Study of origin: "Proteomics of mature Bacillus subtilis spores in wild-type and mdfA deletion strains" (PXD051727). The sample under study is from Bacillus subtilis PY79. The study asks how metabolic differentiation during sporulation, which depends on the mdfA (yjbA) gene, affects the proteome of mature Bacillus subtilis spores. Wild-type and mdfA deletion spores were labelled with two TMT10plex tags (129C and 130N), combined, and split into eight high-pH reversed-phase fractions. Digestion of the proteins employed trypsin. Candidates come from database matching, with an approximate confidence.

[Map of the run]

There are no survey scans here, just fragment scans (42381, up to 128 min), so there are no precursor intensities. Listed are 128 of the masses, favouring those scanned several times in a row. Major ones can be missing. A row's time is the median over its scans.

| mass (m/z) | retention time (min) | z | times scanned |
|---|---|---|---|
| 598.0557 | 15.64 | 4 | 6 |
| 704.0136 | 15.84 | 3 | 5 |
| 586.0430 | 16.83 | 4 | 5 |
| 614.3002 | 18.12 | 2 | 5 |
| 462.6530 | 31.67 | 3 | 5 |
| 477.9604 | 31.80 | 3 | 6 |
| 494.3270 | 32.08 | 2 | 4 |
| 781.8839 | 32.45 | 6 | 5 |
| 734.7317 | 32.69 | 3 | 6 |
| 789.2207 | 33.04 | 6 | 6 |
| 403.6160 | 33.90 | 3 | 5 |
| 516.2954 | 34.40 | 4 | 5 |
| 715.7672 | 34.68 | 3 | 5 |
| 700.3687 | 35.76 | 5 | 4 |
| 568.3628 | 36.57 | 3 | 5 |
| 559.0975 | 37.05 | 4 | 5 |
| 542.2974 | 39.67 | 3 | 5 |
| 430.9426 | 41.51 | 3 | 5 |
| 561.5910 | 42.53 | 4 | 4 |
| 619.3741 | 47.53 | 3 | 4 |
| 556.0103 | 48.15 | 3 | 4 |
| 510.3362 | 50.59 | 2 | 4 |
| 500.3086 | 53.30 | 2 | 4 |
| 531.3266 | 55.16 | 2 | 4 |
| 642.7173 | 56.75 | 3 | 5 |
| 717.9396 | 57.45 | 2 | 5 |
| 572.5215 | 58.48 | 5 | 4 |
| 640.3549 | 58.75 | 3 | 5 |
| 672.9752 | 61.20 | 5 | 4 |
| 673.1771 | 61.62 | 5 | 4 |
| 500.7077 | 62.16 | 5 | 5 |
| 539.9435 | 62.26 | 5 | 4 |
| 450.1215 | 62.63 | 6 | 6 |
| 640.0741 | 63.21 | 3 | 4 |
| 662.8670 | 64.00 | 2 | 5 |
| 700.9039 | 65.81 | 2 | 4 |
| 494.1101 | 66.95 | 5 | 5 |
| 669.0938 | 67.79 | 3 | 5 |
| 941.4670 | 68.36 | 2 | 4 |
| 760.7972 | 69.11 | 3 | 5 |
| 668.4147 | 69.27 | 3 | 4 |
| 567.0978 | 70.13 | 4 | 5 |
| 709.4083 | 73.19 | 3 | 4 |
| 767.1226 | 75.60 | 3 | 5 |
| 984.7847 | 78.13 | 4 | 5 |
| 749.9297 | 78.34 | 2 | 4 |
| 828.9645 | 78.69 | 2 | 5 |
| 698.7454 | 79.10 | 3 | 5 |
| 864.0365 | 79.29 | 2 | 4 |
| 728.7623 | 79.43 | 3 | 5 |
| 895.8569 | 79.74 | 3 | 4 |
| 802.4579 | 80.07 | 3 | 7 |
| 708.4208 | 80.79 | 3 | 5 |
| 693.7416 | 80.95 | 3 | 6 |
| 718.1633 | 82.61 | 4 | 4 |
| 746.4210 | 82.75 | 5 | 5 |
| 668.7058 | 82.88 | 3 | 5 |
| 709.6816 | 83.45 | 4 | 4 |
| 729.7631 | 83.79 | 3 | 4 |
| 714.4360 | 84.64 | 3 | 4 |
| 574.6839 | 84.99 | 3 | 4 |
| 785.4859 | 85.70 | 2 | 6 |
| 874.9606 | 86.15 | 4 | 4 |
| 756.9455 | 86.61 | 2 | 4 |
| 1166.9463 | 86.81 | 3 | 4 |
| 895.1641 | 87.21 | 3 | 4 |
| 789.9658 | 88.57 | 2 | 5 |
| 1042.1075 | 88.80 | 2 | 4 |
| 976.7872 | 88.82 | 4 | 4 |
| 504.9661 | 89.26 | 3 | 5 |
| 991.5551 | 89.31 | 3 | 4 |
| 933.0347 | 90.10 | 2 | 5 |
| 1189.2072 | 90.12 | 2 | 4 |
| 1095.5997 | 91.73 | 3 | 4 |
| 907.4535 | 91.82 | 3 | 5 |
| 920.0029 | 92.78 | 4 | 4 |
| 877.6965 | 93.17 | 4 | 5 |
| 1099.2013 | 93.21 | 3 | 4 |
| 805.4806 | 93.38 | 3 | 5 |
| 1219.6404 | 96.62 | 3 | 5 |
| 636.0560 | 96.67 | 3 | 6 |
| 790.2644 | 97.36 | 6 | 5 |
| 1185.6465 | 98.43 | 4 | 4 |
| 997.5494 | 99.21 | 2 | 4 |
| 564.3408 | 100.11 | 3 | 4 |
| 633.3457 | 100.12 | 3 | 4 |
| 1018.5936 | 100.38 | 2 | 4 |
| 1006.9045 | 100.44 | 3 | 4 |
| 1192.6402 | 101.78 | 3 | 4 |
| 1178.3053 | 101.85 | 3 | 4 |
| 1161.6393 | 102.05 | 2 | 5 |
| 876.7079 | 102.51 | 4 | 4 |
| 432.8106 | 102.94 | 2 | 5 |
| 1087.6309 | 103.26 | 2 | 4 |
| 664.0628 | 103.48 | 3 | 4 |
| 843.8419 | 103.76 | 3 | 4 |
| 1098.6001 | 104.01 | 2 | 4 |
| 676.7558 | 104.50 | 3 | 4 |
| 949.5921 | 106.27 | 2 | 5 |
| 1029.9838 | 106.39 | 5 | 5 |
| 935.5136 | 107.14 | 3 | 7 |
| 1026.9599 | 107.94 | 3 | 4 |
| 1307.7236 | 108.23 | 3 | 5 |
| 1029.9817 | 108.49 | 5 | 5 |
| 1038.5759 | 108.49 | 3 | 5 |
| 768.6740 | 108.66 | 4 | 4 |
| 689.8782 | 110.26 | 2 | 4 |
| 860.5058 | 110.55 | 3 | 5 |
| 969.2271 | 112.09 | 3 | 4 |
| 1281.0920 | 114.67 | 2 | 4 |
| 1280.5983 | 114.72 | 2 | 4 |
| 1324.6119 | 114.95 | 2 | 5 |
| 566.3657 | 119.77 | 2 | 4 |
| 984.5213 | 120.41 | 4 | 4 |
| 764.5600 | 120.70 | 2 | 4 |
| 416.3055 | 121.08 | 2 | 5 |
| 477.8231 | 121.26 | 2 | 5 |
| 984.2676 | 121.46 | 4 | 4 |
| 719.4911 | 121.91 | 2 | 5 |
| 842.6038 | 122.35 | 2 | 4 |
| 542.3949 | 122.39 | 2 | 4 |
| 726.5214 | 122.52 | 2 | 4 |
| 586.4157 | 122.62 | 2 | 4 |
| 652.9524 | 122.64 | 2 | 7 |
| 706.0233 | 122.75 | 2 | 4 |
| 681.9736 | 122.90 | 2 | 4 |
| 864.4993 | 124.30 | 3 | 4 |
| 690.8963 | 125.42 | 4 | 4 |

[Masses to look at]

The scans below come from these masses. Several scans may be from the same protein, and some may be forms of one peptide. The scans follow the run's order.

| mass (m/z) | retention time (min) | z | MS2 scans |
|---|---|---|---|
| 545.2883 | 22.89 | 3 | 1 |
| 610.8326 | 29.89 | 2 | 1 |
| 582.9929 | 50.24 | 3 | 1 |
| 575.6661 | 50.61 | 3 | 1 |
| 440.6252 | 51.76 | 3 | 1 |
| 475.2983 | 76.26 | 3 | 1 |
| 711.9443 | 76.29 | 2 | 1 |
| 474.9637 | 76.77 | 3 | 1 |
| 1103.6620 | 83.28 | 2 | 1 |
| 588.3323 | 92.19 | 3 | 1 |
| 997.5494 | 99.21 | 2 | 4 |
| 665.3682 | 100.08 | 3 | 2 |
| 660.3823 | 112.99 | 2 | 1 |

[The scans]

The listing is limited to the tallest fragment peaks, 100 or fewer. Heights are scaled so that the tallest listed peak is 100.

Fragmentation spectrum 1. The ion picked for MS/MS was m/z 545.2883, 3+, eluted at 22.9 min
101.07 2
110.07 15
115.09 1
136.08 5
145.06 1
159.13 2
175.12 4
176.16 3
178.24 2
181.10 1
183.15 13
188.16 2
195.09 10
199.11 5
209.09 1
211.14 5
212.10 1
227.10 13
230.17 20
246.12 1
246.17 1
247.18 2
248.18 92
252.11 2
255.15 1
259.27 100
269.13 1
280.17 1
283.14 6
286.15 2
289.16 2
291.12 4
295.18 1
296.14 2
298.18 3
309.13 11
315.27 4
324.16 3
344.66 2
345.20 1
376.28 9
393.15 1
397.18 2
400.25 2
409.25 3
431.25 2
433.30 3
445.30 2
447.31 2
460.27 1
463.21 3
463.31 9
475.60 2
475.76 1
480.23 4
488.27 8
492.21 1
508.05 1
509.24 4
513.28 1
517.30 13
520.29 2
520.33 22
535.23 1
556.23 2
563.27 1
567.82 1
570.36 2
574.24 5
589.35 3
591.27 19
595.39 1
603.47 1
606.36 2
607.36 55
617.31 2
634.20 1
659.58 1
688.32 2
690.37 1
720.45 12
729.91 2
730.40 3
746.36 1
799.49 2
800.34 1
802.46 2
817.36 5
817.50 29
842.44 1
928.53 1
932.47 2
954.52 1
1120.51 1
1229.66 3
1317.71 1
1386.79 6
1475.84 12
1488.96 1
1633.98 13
Potential peptides:
1. GHNPGQPEPLSGSK[+229.1629] [0.99]
From: Small, acid-soluble spore protein P (sspP, P71032)
Assigned peaks:
mz,ion
101.07,imm(Q)
110.07,imm(H)
195.09,b(2)
230.17,tag ion
269.13,internal-NPG
280.17,internal-PLS-H2O
283.14,internal-PGQ
291.12,b(3)-H2O
295.18,y(4)-H2O²⁺
296.14,b(6)²⁺
298.18,internal-PLS
309.13,b(3)
324.16,internal-PEP
344.66,b(7)²⁺
376.28,y(1)
397.18,internal-NPGQ
400.25,y(6)-H2O²⁺
409.25,y(6)²⁺
445.30,y(2)-H2O
463.21,b(5)
463.31,y(2)
509.24,internal-PGQPE
520.33,y(3)
563.27,a(6)
574.24,b(6)-NH3
589.35,y(4)-H2O
591.27,b(6)
607.36,y(4)
688.32,b(7)
720.45,y(5)
799.49,y(6)-H2O
800.34,b(8)-NH3
817.36,b(8)
817.50,y(6)
928.53,y(7)-H2O

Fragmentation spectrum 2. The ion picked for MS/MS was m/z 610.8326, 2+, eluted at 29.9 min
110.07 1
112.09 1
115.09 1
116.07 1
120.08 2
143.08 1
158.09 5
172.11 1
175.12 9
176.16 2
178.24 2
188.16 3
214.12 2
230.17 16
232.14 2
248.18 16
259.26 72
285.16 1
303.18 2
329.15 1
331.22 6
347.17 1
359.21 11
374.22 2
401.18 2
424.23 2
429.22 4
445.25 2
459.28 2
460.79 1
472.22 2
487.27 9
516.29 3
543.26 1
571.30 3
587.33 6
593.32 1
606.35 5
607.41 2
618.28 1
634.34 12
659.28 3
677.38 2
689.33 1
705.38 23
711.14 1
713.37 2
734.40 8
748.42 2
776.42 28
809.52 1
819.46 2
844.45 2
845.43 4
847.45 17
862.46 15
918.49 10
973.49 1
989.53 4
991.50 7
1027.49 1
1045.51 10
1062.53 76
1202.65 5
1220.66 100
Potential peptides:
1. [+229.1629]-EQFAAAAAGR [0.99]
From: Superoxide dismutase [Mn] (sodA, P54375)
Assigned peaks:
mz,ion
112.09,imm(R-NH3)
120.08,imm(F)
158.09,y(1)-NH3
175.12,y(1)
214.12,internal-AAA
230.17,tag ion
232.14,y(2)
285.16,internal-AAAA
303.18,y(3)
331.22,a(1)
347.17,internal-QFA
359.21,b(1)
374.22,y(4)
445.25,y(5)
459.28,a(2)
487.27,b(2)
516.29,y(6)
587.33,y(7)
606.35,a(3)
634.34,b(3)
677.38,a(4)
705.38,b(4)
734.40,y(8)
748.42,a(5)
776.42,b(5)
819.46,a(6)
845.43,y(9)-NH3
847.45,b(6)
862.46,y(9)
918.49,b(7)
989.53,b(8)
1220.66,parent

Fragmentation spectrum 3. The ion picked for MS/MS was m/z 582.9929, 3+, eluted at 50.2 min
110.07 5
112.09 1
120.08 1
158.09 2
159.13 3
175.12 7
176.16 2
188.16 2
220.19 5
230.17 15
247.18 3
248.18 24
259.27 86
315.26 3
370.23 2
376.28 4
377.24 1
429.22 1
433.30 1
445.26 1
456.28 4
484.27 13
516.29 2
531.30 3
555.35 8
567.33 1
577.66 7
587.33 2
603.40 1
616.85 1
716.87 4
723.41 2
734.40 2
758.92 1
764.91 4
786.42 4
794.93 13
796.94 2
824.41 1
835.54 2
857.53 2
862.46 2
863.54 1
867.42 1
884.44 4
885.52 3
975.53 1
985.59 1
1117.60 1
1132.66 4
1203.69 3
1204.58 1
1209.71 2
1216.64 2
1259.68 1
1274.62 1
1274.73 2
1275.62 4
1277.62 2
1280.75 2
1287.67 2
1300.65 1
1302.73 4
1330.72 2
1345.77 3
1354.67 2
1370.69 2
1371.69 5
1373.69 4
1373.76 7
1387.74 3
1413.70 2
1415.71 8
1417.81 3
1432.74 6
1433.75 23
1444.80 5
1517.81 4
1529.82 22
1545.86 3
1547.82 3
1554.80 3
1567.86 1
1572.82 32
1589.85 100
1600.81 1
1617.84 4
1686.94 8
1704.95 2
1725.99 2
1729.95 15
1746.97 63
Potential peptides:
1. [+229.1629]-FK[+229.1629]EQFAAAAAGR and a sodium ion in place of a proton (+21.982 Da), position not fixed by the fragments [0.40]
From: Superoxide dismutase [Mn] (sodA, P54375), if the peptide is right
Assigned peaks:
mz,ion
112.09,imm(R-NH3)
120.08,imm(F)
158.09,y(1)-NH3
175.12,y(1)
230.17,tag ion
377.24,b(1)
445.26,y(5)
516.29,y(6)
587.33,y(7)
734.40,y(8)
857.53,a(3)
862.46,y(9)
885.52,b(3)
1274.73,a(7)
1302.73,b(7)
1345.77,a(8)
1373.76,b(8)
1444.80,b(9)
1746.97,parent

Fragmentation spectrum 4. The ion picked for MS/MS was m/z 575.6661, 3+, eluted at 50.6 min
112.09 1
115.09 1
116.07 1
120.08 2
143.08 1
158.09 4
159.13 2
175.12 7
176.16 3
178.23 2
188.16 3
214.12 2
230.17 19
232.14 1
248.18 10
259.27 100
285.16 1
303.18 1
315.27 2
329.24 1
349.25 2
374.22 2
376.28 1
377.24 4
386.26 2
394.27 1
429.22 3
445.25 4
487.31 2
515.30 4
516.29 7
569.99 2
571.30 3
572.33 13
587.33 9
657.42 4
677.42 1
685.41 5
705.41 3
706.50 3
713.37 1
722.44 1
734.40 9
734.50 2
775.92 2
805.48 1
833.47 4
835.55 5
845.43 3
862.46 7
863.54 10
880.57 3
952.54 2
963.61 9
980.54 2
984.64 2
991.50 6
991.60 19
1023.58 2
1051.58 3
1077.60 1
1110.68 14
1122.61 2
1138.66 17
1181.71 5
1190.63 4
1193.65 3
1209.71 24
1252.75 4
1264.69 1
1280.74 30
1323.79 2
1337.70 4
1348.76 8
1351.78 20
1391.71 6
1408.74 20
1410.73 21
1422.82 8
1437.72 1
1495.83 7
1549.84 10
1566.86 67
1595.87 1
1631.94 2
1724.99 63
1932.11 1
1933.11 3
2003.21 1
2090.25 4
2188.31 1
Compared with scan 2, the neutral mass is about 504.33 Da heavier. Recurring here: scan 2's y(2), y(3), y(4), y(5), y(6), y(7), y(8) and y(9). Moved by the same mass: scan 2's b(1) to 863.54 (b(3) here), b(2) to 991.60 (b(4) here), b(4) to 1209.71 (b(6) here), b(5) to 1280.74 (b(7) here), b(6) to 1351.78 (b(8) here).
Potential peptides:
1. [+229.1629]-FK[+229.1629]EQFAAAAAGR [0.99]
From: Superoxide dismutase [Mn] (sodA, P54375)
Assigned peaks:
mz,ion
112.09,imm(R-NH3)
120.08,imm(F)
158.09,y(1)-NH3
175.12,y(1)
214.12,internal-AAA
230.17,tag ion
232.14,y(2)
285.16,internal-AAAA
303.18,y(3)
349.25,a(1)
374.22,y(4)
377.24,b(1)
445.25,y(5)
516.29,y(6)
569.99,parent-NH3³⁺
587.33,y(7)
706.50,a(2)
734.40,y(8)
734.50,b(2)
835.55,a(3)
845.43,y(9)-NH3
862.46,y(9)
863.54,b(3)
963.61,a(4)
991.50,y(10)
991.60,b(4)
1181.71,a(6)
1209.71,b(6)
1252.75,a(7)
1280.74,b(7)
1323.79,a(8)
1348.76,y(11)
1351.78,b(8)
1422.82,b(9)
1724.99,parent

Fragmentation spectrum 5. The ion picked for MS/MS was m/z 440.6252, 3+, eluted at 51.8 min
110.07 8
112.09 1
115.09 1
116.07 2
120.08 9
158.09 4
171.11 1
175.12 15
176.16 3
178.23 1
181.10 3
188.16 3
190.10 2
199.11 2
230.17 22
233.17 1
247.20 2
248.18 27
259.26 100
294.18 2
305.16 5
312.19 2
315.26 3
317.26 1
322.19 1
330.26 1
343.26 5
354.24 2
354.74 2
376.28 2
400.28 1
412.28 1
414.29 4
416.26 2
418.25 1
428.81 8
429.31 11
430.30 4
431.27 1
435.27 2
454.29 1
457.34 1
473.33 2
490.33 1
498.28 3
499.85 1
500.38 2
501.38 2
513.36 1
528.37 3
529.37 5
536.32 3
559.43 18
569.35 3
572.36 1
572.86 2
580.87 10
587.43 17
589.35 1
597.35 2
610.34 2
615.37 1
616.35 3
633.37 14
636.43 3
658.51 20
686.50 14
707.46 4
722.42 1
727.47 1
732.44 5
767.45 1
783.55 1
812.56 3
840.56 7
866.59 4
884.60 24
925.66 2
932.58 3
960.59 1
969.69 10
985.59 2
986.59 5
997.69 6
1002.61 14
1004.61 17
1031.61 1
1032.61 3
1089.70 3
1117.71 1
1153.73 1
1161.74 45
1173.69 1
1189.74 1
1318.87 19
Potential peptides:
1. [+229.1629]-K[+229.1629]VPTLFR via the M+1 peak [0.99]
From: Motility protein A (motA, P28611)
Assigned peaks:
mz,ion
112.09,imm(R-NH3)
120.08,imm(F)
158.09,y(1)-NH3
175.12,y(1)
230.17,tag ion
294.18,internal-PTL-H2O
305.16,y(2)-NH3
312.19,internal-PTL
322.19,y(2)
418.25,y(3)-NH3
435.27,y(3)
536.32,y(4)
559.43,a(1)
587.43,b(1)
615.37,y(5)-H2O
616.35,y(5)-NH3
633.37,y(5)
658.51,a(2)
686.50,b(2)
732.44,y(6)
783.55,b(3)
866.59,b(4)-H2O
884.60,b(4)
969.69,a(5)
997.69,b(5)
1318.87,parent

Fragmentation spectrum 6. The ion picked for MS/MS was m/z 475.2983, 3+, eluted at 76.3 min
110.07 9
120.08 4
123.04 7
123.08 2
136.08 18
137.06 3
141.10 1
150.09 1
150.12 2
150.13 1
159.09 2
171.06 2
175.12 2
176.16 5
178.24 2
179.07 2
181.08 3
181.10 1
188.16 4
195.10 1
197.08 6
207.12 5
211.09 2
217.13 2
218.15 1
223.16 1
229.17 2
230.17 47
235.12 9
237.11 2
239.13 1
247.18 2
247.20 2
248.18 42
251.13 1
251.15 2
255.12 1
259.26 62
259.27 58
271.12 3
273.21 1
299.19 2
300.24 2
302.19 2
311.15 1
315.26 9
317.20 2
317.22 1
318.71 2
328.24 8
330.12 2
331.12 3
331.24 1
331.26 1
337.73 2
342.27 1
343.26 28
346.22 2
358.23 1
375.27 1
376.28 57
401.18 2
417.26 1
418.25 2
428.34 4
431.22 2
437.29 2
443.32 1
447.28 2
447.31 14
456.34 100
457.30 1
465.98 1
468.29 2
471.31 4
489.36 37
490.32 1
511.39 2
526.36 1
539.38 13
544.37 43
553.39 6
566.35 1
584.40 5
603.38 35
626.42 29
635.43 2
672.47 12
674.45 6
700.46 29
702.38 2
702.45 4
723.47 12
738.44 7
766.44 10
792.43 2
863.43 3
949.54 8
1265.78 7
Potential peptides:
1. [+229.1629]-LLM[+15.9949]YLPAK[+229.1629] via the M+1 peak [0.99]
From: Motility protein A (motA, P28611)
Assigned peaks:
mz,ion
136.08,imm(Y)
230.17,tag ion
315.26,a(1)
343.26,b(1)
376.28,y(1)
428.34,a(2)
447.31,y(2)
456.34,b(2)
526.36,y(3)-H2O
539.38,b(3)-CH4SO
544.37,y(3)
603.38,b(3)
738.44,a(4)
766.44,b(4)

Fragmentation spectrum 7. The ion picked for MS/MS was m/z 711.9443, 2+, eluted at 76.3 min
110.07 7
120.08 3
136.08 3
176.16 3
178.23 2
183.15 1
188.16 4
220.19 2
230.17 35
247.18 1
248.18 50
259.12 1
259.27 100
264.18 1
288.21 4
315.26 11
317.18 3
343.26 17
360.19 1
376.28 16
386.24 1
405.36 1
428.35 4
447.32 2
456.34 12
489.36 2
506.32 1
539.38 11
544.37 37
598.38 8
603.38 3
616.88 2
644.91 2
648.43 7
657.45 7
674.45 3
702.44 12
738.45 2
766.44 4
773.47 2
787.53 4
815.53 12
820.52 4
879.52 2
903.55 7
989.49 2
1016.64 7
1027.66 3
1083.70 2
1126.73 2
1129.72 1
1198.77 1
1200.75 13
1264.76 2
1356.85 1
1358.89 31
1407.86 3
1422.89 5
Potential peptides:
1. [+229.1629]-LLM[+15.9949]YLPAK[+229.1629] [0.99]
From: Motility protein A (motA, P28611)
Assigned peaks:
mz,ion
136.08,imm(Y)
230.17,tag ion
315.26,a(1)
343.26,b(1)
376.28,y(1)
428.35,a(2)
447.32,y(2)
456.34,b(2)
539.38,b(3)-CH4SO
544.37,y(3)
603.38,b(3)
657.45,y(4)
702.44,b(4)-CH4SO
738.45,a(4)
766.44,b(4)
815.53,b(5)-CH4SO
820.52,y(5)
879.52,b(5)
903.55,y(6)-CH4SO
1016.64,y(7)-CH4SO
1422.89,parent

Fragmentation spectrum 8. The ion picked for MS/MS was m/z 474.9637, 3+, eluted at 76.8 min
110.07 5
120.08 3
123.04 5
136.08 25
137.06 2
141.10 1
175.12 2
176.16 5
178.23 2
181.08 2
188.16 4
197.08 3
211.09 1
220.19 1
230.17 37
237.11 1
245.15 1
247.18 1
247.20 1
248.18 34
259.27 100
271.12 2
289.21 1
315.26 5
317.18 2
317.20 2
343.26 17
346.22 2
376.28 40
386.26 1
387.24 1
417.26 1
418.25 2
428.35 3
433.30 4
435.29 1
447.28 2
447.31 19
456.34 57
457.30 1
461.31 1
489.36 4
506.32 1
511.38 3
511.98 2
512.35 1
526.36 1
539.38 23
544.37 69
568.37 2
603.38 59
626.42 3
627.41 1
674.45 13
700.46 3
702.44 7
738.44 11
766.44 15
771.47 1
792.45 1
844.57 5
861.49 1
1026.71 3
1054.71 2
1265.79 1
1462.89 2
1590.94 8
The same neutral mass as scan 7, in a different charge state and at about the same time. The peaks in common include scan 7's b(1), b(2), b(3), b(4), y(1), y(2) and y(3).
Potential peptides:
1. [+229.1629]-LLM[+15.9949]YLPAK[+229.1629] [0.99]
From: Motility protein A (motA, P28611)
Assigned peaks:
mz,ion
136.08,imm(Y)
230.17,tag ion
315.26,a(1)
343.26,b(1)
376.28,y(1)
428.35,a(2)
447.31,y(2)
456.34,b(2)
526.36,y(3)-H2O
539.38,b(3)-CH4SO
544.37,y(3)
603.38,b(3)
702.44,b(4)-CH4SO
738.44,a(4)
766.44,b(4)

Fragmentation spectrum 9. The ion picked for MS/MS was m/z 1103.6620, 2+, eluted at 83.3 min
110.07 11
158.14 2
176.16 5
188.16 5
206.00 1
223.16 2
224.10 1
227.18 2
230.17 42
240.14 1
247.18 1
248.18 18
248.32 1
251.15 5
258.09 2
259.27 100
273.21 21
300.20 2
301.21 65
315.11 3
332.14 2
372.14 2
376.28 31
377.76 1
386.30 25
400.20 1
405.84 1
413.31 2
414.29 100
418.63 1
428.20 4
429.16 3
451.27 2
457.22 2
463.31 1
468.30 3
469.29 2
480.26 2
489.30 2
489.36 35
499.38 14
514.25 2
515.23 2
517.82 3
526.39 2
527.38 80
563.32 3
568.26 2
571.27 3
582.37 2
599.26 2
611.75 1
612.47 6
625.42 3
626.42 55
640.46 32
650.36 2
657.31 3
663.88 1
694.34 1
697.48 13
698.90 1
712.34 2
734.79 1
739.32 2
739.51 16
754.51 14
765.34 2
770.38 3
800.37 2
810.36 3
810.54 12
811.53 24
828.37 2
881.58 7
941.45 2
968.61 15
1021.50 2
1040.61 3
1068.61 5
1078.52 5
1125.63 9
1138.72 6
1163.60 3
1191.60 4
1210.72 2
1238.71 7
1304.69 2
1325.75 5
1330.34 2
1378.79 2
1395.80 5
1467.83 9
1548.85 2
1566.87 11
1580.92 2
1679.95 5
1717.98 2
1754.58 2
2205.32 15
Potential peptides:
1. [+229.1629]-AIIIGGGPC[+57.0215]GLSAAIHLK[+229.1629] [0.99]
From: Bacilliredoxin reductase Bdr (bdr, P50736)
Assigned peaks:
mz,ion
110.07,imm(H)
223.16,internal-IH-CO
227.18,internal-II
230.17,tag ion
251.15,internal-IH
258.09,internal-PC[+57.0215]
273.21,a(1)
301.21,b(1)
315.11,internal-GPC[+57.0215]
372.14,internal-GGPC[+57.0215]
376.28,y(1)
386.30,a(2)
414.29,b(2)
428.20,internal-PC[+57.0215]GL
489.36,y(2)
499.38,a(3)
515.23,internal-PC[+57.0215]GLS
527.38,b(3)
612.47,a(4)
626.42,y(3)
640.46,b(4)
697.48,b(5)
739.51,y(4)
754.51,b(6)
810.54,y(5)
811.53,b(7)
881.58,y(6)
968.61,y(7)
1040.61,a(9)
1068.61,b(9)
1125.63,b(10)
1138.72,y(9)
1210.72,a(11)
1238.71,b(11)
1325.75,b(12)
1378.79,b(13)-H2O
1395.80,y(11)
1467.83,b(14)
1548.85,y(14)-H2O
1566.87,y(14)
1679.95,y(15)
1717.98,b(16)

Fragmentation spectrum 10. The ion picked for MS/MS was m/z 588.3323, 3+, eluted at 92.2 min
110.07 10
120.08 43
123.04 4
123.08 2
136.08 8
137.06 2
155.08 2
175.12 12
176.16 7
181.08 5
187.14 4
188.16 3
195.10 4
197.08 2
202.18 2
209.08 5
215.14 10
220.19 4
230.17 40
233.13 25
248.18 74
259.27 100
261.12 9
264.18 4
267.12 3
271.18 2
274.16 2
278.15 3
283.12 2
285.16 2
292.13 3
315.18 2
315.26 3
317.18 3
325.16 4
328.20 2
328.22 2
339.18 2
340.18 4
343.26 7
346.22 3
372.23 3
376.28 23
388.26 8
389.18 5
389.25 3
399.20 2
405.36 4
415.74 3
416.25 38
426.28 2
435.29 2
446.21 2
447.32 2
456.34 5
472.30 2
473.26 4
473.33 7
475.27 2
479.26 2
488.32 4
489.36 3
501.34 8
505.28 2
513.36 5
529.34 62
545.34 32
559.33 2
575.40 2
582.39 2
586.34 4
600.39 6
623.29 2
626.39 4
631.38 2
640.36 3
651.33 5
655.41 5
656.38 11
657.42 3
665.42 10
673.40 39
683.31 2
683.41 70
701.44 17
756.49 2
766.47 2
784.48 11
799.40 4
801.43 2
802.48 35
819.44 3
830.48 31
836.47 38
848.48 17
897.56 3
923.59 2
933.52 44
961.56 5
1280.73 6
Potential peptides:
1. [+229.1629]-WLPGFPYQGVTIR [0.99]
From: Penicillin-binding protein 4* (pbpE, P32959)
Assigned peaks:
mz,ion
120.08,imm(F)
136.08,imm(Y)
155.08,internal-PG
175.12,y(1)
187.14,internal-TI-CO
215.14,internal-TI
230.17,tag ion
233.13,internal-PY-CO
261.12,internal-PY
271.18,y(2)-NH3
285.16,internal-QGV
292.13,internal-YQ
328.20,y(6)-H2O²⁺
372.23,y(3)-NH3
388.26,a(1)
389.18,internal-PYQ
389.25,y(3)
399.20,internal-PGFP
416.25,b(1)
446.21,internal-PYQG
488.32,y(4)
501.34,a(2)
529.34,b(2)
545.34,y(5)
626.39,b(3)
656.38,y(6)-NH3
673.40,y(6)
683.41,b(4)
802.48,a(5)
819.44,y(7)-NH3
830.48,b(5)
836.47,y(7)
933.52,y(8)

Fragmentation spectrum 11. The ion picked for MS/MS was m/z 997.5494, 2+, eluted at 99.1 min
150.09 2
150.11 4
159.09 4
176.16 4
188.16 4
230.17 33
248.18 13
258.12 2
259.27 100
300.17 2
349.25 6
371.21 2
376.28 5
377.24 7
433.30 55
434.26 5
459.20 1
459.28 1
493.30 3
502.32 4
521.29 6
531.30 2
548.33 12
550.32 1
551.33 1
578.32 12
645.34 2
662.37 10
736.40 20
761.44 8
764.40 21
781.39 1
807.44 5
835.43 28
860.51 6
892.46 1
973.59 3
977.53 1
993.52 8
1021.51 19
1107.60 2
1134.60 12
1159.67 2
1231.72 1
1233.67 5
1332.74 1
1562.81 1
Potential peptides:
1. [+229.1629]-FGSGWAWLVVNN[+0.9840]GK[+229.1629] [0.99]
From: Superoxide dismutase [Mn] (sodA, P54375)
Assigned peaks:
mz,ion
159.09,imm(W)
230.17,tag ion
258.12,internal-WA
300.17,internal-WL
349.25,a(1)
371.21,internal-AWL
376.28,y(1)
377.24,b(1)
433.30,y(2)
434.26,b(2)
493.30,a(3)
521.29,b(3)
531.30,y(3)-NH3
548.33,y(3)
550.32,a(4)
578.32,b(4)
645.34,y(4)-NH3
662.37,y(4)
736.40,a(5)
761.44,y(5)
764.40,b(5)
807.44,a(6)
835.43,b(6)
860.51,y(6)
973.59,y(7)
993.52,a(7)
1021.51,b(7)
1134.60,b(8)
1159.67,y(8)
1233.67,b(9)
1332.74,b(10)

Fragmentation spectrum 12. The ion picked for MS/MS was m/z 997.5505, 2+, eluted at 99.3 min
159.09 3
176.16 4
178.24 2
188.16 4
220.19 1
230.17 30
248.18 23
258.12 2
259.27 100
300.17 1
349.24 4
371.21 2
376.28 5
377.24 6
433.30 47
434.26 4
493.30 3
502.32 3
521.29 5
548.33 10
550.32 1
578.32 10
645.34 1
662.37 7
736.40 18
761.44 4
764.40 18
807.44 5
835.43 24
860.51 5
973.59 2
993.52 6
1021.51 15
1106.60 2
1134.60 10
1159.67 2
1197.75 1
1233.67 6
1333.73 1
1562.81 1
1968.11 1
Same precursor as scan 11 and at about the same time. Shared peaks include that scan's y(1), y(2), y(3), y(4), y(5), y(6), y(7) and y(8).
Potential peptides:
1. [+229.1629]-FGSGWAWLVVNN[+0.9840]GK[+229.1629] [0.99]
From: Superoxide dismutase [Mn] (sodA, P54375)
Assigned peaks:
mz,ion
159.09,imm(W)
230.17,tag ion
258.12,internal-WA
300.17,internal-WL
349.24,a(1)
371.21,internal-AWL
376.28,y(1)
377.24,b(1)
433.30,y(2)
434.26,b(2)
493.30,a(3)
521.29,b(3)
548.33,y(3)
550.32,a(4)
578.32,b(4)
645.34,y(4)-NH3
662.37,y(4)
736.40,a(5)
761.44,y(5)
764.40,b(5)
807.44,a(6)
835.43,b(6)
860.51,y(6)
973.59,y(7)
993.52,a(7)
1021.51,b(7)
1106.60,a(8)
1134.60,b(8)
1159.67,y(8)
1233.67,b(9)

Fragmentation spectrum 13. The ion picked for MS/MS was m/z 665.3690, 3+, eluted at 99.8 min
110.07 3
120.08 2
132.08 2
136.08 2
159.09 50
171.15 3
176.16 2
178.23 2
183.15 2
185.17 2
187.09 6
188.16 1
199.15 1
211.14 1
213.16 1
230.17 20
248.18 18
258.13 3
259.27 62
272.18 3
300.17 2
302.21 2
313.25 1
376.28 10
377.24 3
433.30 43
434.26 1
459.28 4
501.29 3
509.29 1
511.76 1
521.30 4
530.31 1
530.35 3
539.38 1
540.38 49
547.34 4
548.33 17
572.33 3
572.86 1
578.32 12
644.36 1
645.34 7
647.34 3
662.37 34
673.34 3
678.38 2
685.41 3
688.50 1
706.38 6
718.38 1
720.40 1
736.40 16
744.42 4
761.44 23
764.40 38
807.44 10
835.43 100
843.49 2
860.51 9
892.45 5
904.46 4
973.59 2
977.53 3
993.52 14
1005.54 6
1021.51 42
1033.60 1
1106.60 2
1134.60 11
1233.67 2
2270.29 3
Same neutral mass as scan 11, at another charge. Shared peaks include scan 11's b(9), y(1), y(2), y(3), y(4), y(5), y(6) and y(7).
Potential peptides:
1. [+229.1629]-FGSGWAWLVVNN[+0.9840]GK[+229.1629] [0.95]
From: Superoxide dismutase [Mn] (sodA, P54375)
Assigned peaks:
mz,ion
120.08,imm(F)
159.09,imm(W)
171.15,internal-VV-CO
185.17,internal-LV-CO
199.15,internal-VV
213.16,internal-LV
230.17,tag ion
258.13,internal-WA
272.18,internal-WL-CO
300.17,internal-WL
376.28,y(1)
377.24,b(1)
433.30,y(2)
434.26,b(2)
521.30,b(3)
530.31,y(3)-H2O
548.33,y(3)
578.32,b(4)
644.36,y(4)-H2O
645.34,y(4)-NH3
662.37,y(4)
736.40,a(5)
744.42,y(5)-NH3
761.44,y(5)
764.40,b(5)
807.44,a(6)
835.43,b(6)
843.49,y(6)-NH3
860.51,y(6)
973.59,y(7)
993.52,a(7)
1021.51,b(7)
1106.60,a(8)
1134.60,b(8)
1233.67,b(9)

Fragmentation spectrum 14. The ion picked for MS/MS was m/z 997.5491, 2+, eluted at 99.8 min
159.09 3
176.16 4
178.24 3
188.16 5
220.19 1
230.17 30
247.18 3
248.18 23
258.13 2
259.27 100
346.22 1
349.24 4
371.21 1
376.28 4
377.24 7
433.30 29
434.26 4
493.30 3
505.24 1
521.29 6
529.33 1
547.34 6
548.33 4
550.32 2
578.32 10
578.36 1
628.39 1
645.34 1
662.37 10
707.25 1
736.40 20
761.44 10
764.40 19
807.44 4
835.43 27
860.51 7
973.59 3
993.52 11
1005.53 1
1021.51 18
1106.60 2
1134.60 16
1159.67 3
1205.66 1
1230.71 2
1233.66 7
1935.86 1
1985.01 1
The same precursor as scan 11. The peaks in common include scan 11's y(1), y(2), y(3), y(4), y(5), y(6), y(7) and y(8).
Potential peptides:
1. [+229.1629]-FGSGWAWLVVNN[+0.9840]GK[+229.1629] [0.65]
2. [+229.1629]-FGSGWAWLVVN[+0.9840]NGK[+229.1629] [0.35]
Positional isomers that this scan does not fully resolve.
From: Superoxide dismutase [Mn] (sodA, P54375)
Assigned peaks, assuming the first:
mz,ion
159.09,imm(W)
230.17,tag ion
258.13,internal-WA
349.24,a(1)
371.21,internal-AWL
376.28,y(1)
377.24,b(1)
433.30,y(2)
434.26,b(2)
493.30,a(3)
521.29,b(3)
548.33,y(3)
550.32,a(4)
578.32,b(4)
645.34,y(4)-NH3
662.37,y(4)
736.40,a(5)
761.44,y(5)
764.40,b(5)
807.44,a(6)
835.43,b(6)
860.51,y(6)
973.59,y(7)
993.52,a(7)
1021.51,b(7)
1106.60,a(8)
1134.60,b(8)
1159.67,y(8)
1205.66,a(9)
1230.71,y(9)
1233.66,b(9)

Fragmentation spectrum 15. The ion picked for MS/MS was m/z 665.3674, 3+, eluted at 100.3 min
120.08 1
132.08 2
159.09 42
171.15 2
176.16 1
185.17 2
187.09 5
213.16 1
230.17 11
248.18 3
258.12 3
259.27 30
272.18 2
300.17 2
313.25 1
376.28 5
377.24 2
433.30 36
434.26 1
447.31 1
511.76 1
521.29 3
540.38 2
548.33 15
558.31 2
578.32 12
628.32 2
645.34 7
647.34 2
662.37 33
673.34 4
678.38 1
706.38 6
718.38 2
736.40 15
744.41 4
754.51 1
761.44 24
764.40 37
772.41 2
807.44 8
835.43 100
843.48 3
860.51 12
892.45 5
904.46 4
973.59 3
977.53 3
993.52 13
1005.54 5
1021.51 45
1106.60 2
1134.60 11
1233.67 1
Same neutral mass as scan 11, at another charge. Recurring here: scan 11's b(9), y(1), y(2), y(3), y(4), y(5), y(6) and y(7).
Potential peptides:
1. [+229.1629]-FGSGWAWLVVNN[+0.9840]GK[+229.1629] [0.99]
From: Superoxide dismutase [Mn] (sodA, P54375)
Assigned peaks:
mz,ion
120.08,imm(F)
159.09,imm(W)
185.17,internal-LV-CO
213.16,internal-LV
230.17,tag ion
258.12,internal-WA
272.18,internal-WL-CO
300.17,internal-WL
376.28,y(1)
377.24,b(1)
433.30,y(2)
434.26,b(2)
521.29,b(3)
548.33,y(3)
578.32,b(4)
645.34,y(4)-NH3
662.37,y(4)
736.40,a(5)
744.41,y(5)-NH3
761.44,y(5)
764.40,b(5)
772.41,y(12)-NH3²⁺
807.44,a(6)
835.43,b(6)
843.48,y(6)-NH3
860.51,y(6)
973.59,y(7)
993.52,a(7)
1021.51,b(7)
1106.60,a(8)
1134.60,b(8)
1233.67,b(9)

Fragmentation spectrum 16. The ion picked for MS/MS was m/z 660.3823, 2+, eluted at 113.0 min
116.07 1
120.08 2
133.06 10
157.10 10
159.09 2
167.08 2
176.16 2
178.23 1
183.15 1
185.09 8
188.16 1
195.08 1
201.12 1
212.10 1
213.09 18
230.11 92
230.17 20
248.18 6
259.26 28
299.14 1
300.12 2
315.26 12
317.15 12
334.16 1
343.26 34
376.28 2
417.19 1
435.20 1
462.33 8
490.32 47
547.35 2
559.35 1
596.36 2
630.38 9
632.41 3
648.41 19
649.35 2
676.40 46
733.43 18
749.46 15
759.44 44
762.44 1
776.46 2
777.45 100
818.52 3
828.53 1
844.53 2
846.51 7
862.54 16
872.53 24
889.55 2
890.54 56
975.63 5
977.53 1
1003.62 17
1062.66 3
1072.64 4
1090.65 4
Potential peptides:
1. [+229.1629]-LFWTLLSPN [0.99]
From: Superoxide dismutase [Mn] (sodA, P54375)
Assigned peaks:
mz,ion
120.08,imm(F)
133.06,y(1)
157.10,internal-SP-CO
159.09,imm(W)
167.08,internal-SP-H2O
185.09,internal-SP
201.12,internal-LS
212.10,y(2)-H2O
213.09,y(2)-NH3
230.11,y(2)
230.17,tag ion
299.14,y(3)-H2O
300.12,y(3)-NH3
315.26,a(1)
317.15,y(3)
334.16,internal-FW
343.26,b(1)
417.19,internal-FWT-H2O
435.20,internal-FWT
462.33,a(2)
490.32,b(2)
648.41,a(3)
676.40,b(3)
749.46,a(4)
759.44,b(4)-H2O
777.45,b(4)
862.54,a(5)
872.53,b(5)-H2O
890.54,b(5)
975.63,a(6)
1003.62,b(6)
1062.66,a(7)
1072.64,b(7)-H2O
1090.65,b(7)

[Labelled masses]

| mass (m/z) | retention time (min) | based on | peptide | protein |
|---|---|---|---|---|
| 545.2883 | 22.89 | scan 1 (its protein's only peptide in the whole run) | GHNPGQPEPLSGSK[+229.1629] | sspP (rests on one peptide) |
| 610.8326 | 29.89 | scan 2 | [+229.1629]-EQFAAAAAGR | sodA |
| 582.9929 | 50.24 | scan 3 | [+229.1629]-FK[+229.1629]EQFAAAAAGR plus a sodium ion in place of a proton (+21.982 Da), site not determined (only a guess) | sodA, if the peptide is right |
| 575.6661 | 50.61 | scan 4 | [+229.1629]-FK[+229.1629]EQFAAAAAGR | sodA |
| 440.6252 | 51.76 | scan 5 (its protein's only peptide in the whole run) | [+229.1629]-K[+229.1629]VPTLFR via the M+1 peak | motA (rests on one peptide) |
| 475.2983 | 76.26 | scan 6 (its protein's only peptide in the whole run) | [+229.1629]-LLM[+15.9949]YLPAK[+229.1629] via the M+1 peak | motA (rests on one peptide) |
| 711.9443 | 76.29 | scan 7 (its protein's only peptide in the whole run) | [+229.1629]-LLM[+15.9949]YLPAK[+229.1629] | motA (rests on one peptide) |
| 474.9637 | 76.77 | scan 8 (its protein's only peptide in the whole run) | [+229.1629]-LLM[+15.9949]YLPAK[+229.1629] | motA (rests on one peptide) |
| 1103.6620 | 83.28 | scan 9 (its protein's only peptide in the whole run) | [+229.1629]-AIIIGGGPC[+57.0215]GLSAAIHLK[+229.1629] | bdr (rests on one peptide) |
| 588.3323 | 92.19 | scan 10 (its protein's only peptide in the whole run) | [+229.1629]-WLPGFPYQGVTIR | pbpE (rests on one peptide) |
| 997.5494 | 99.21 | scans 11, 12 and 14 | [+229.1629]-FGSGWAWLVVNN[+0.9840]GK[+229.1629] | sodA |
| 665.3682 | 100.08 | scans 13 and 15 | [+229.1629]-FGSGWAWLVVNN[+0.9840]GK[+229.1629] | sodA |
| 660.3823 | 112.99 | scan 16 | [+229.1629]-LFWTLLSPN | sodA |

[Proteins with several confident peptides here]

- Scans 2, 4, 11, 12, 13, 14, 15 and 16: 4 peptides of Superoxide dismutase [Mn] (sodA, P54375). These scans cover residues 84-92 and 115-140 of its 202 residues. Scan 3 may belong here too.
- Scans 5, 6, 7 and 8: 2 peptides of Motility protein A (motA, P28611). These scans cover residues 58-64 and 242-249 of its 270 residues.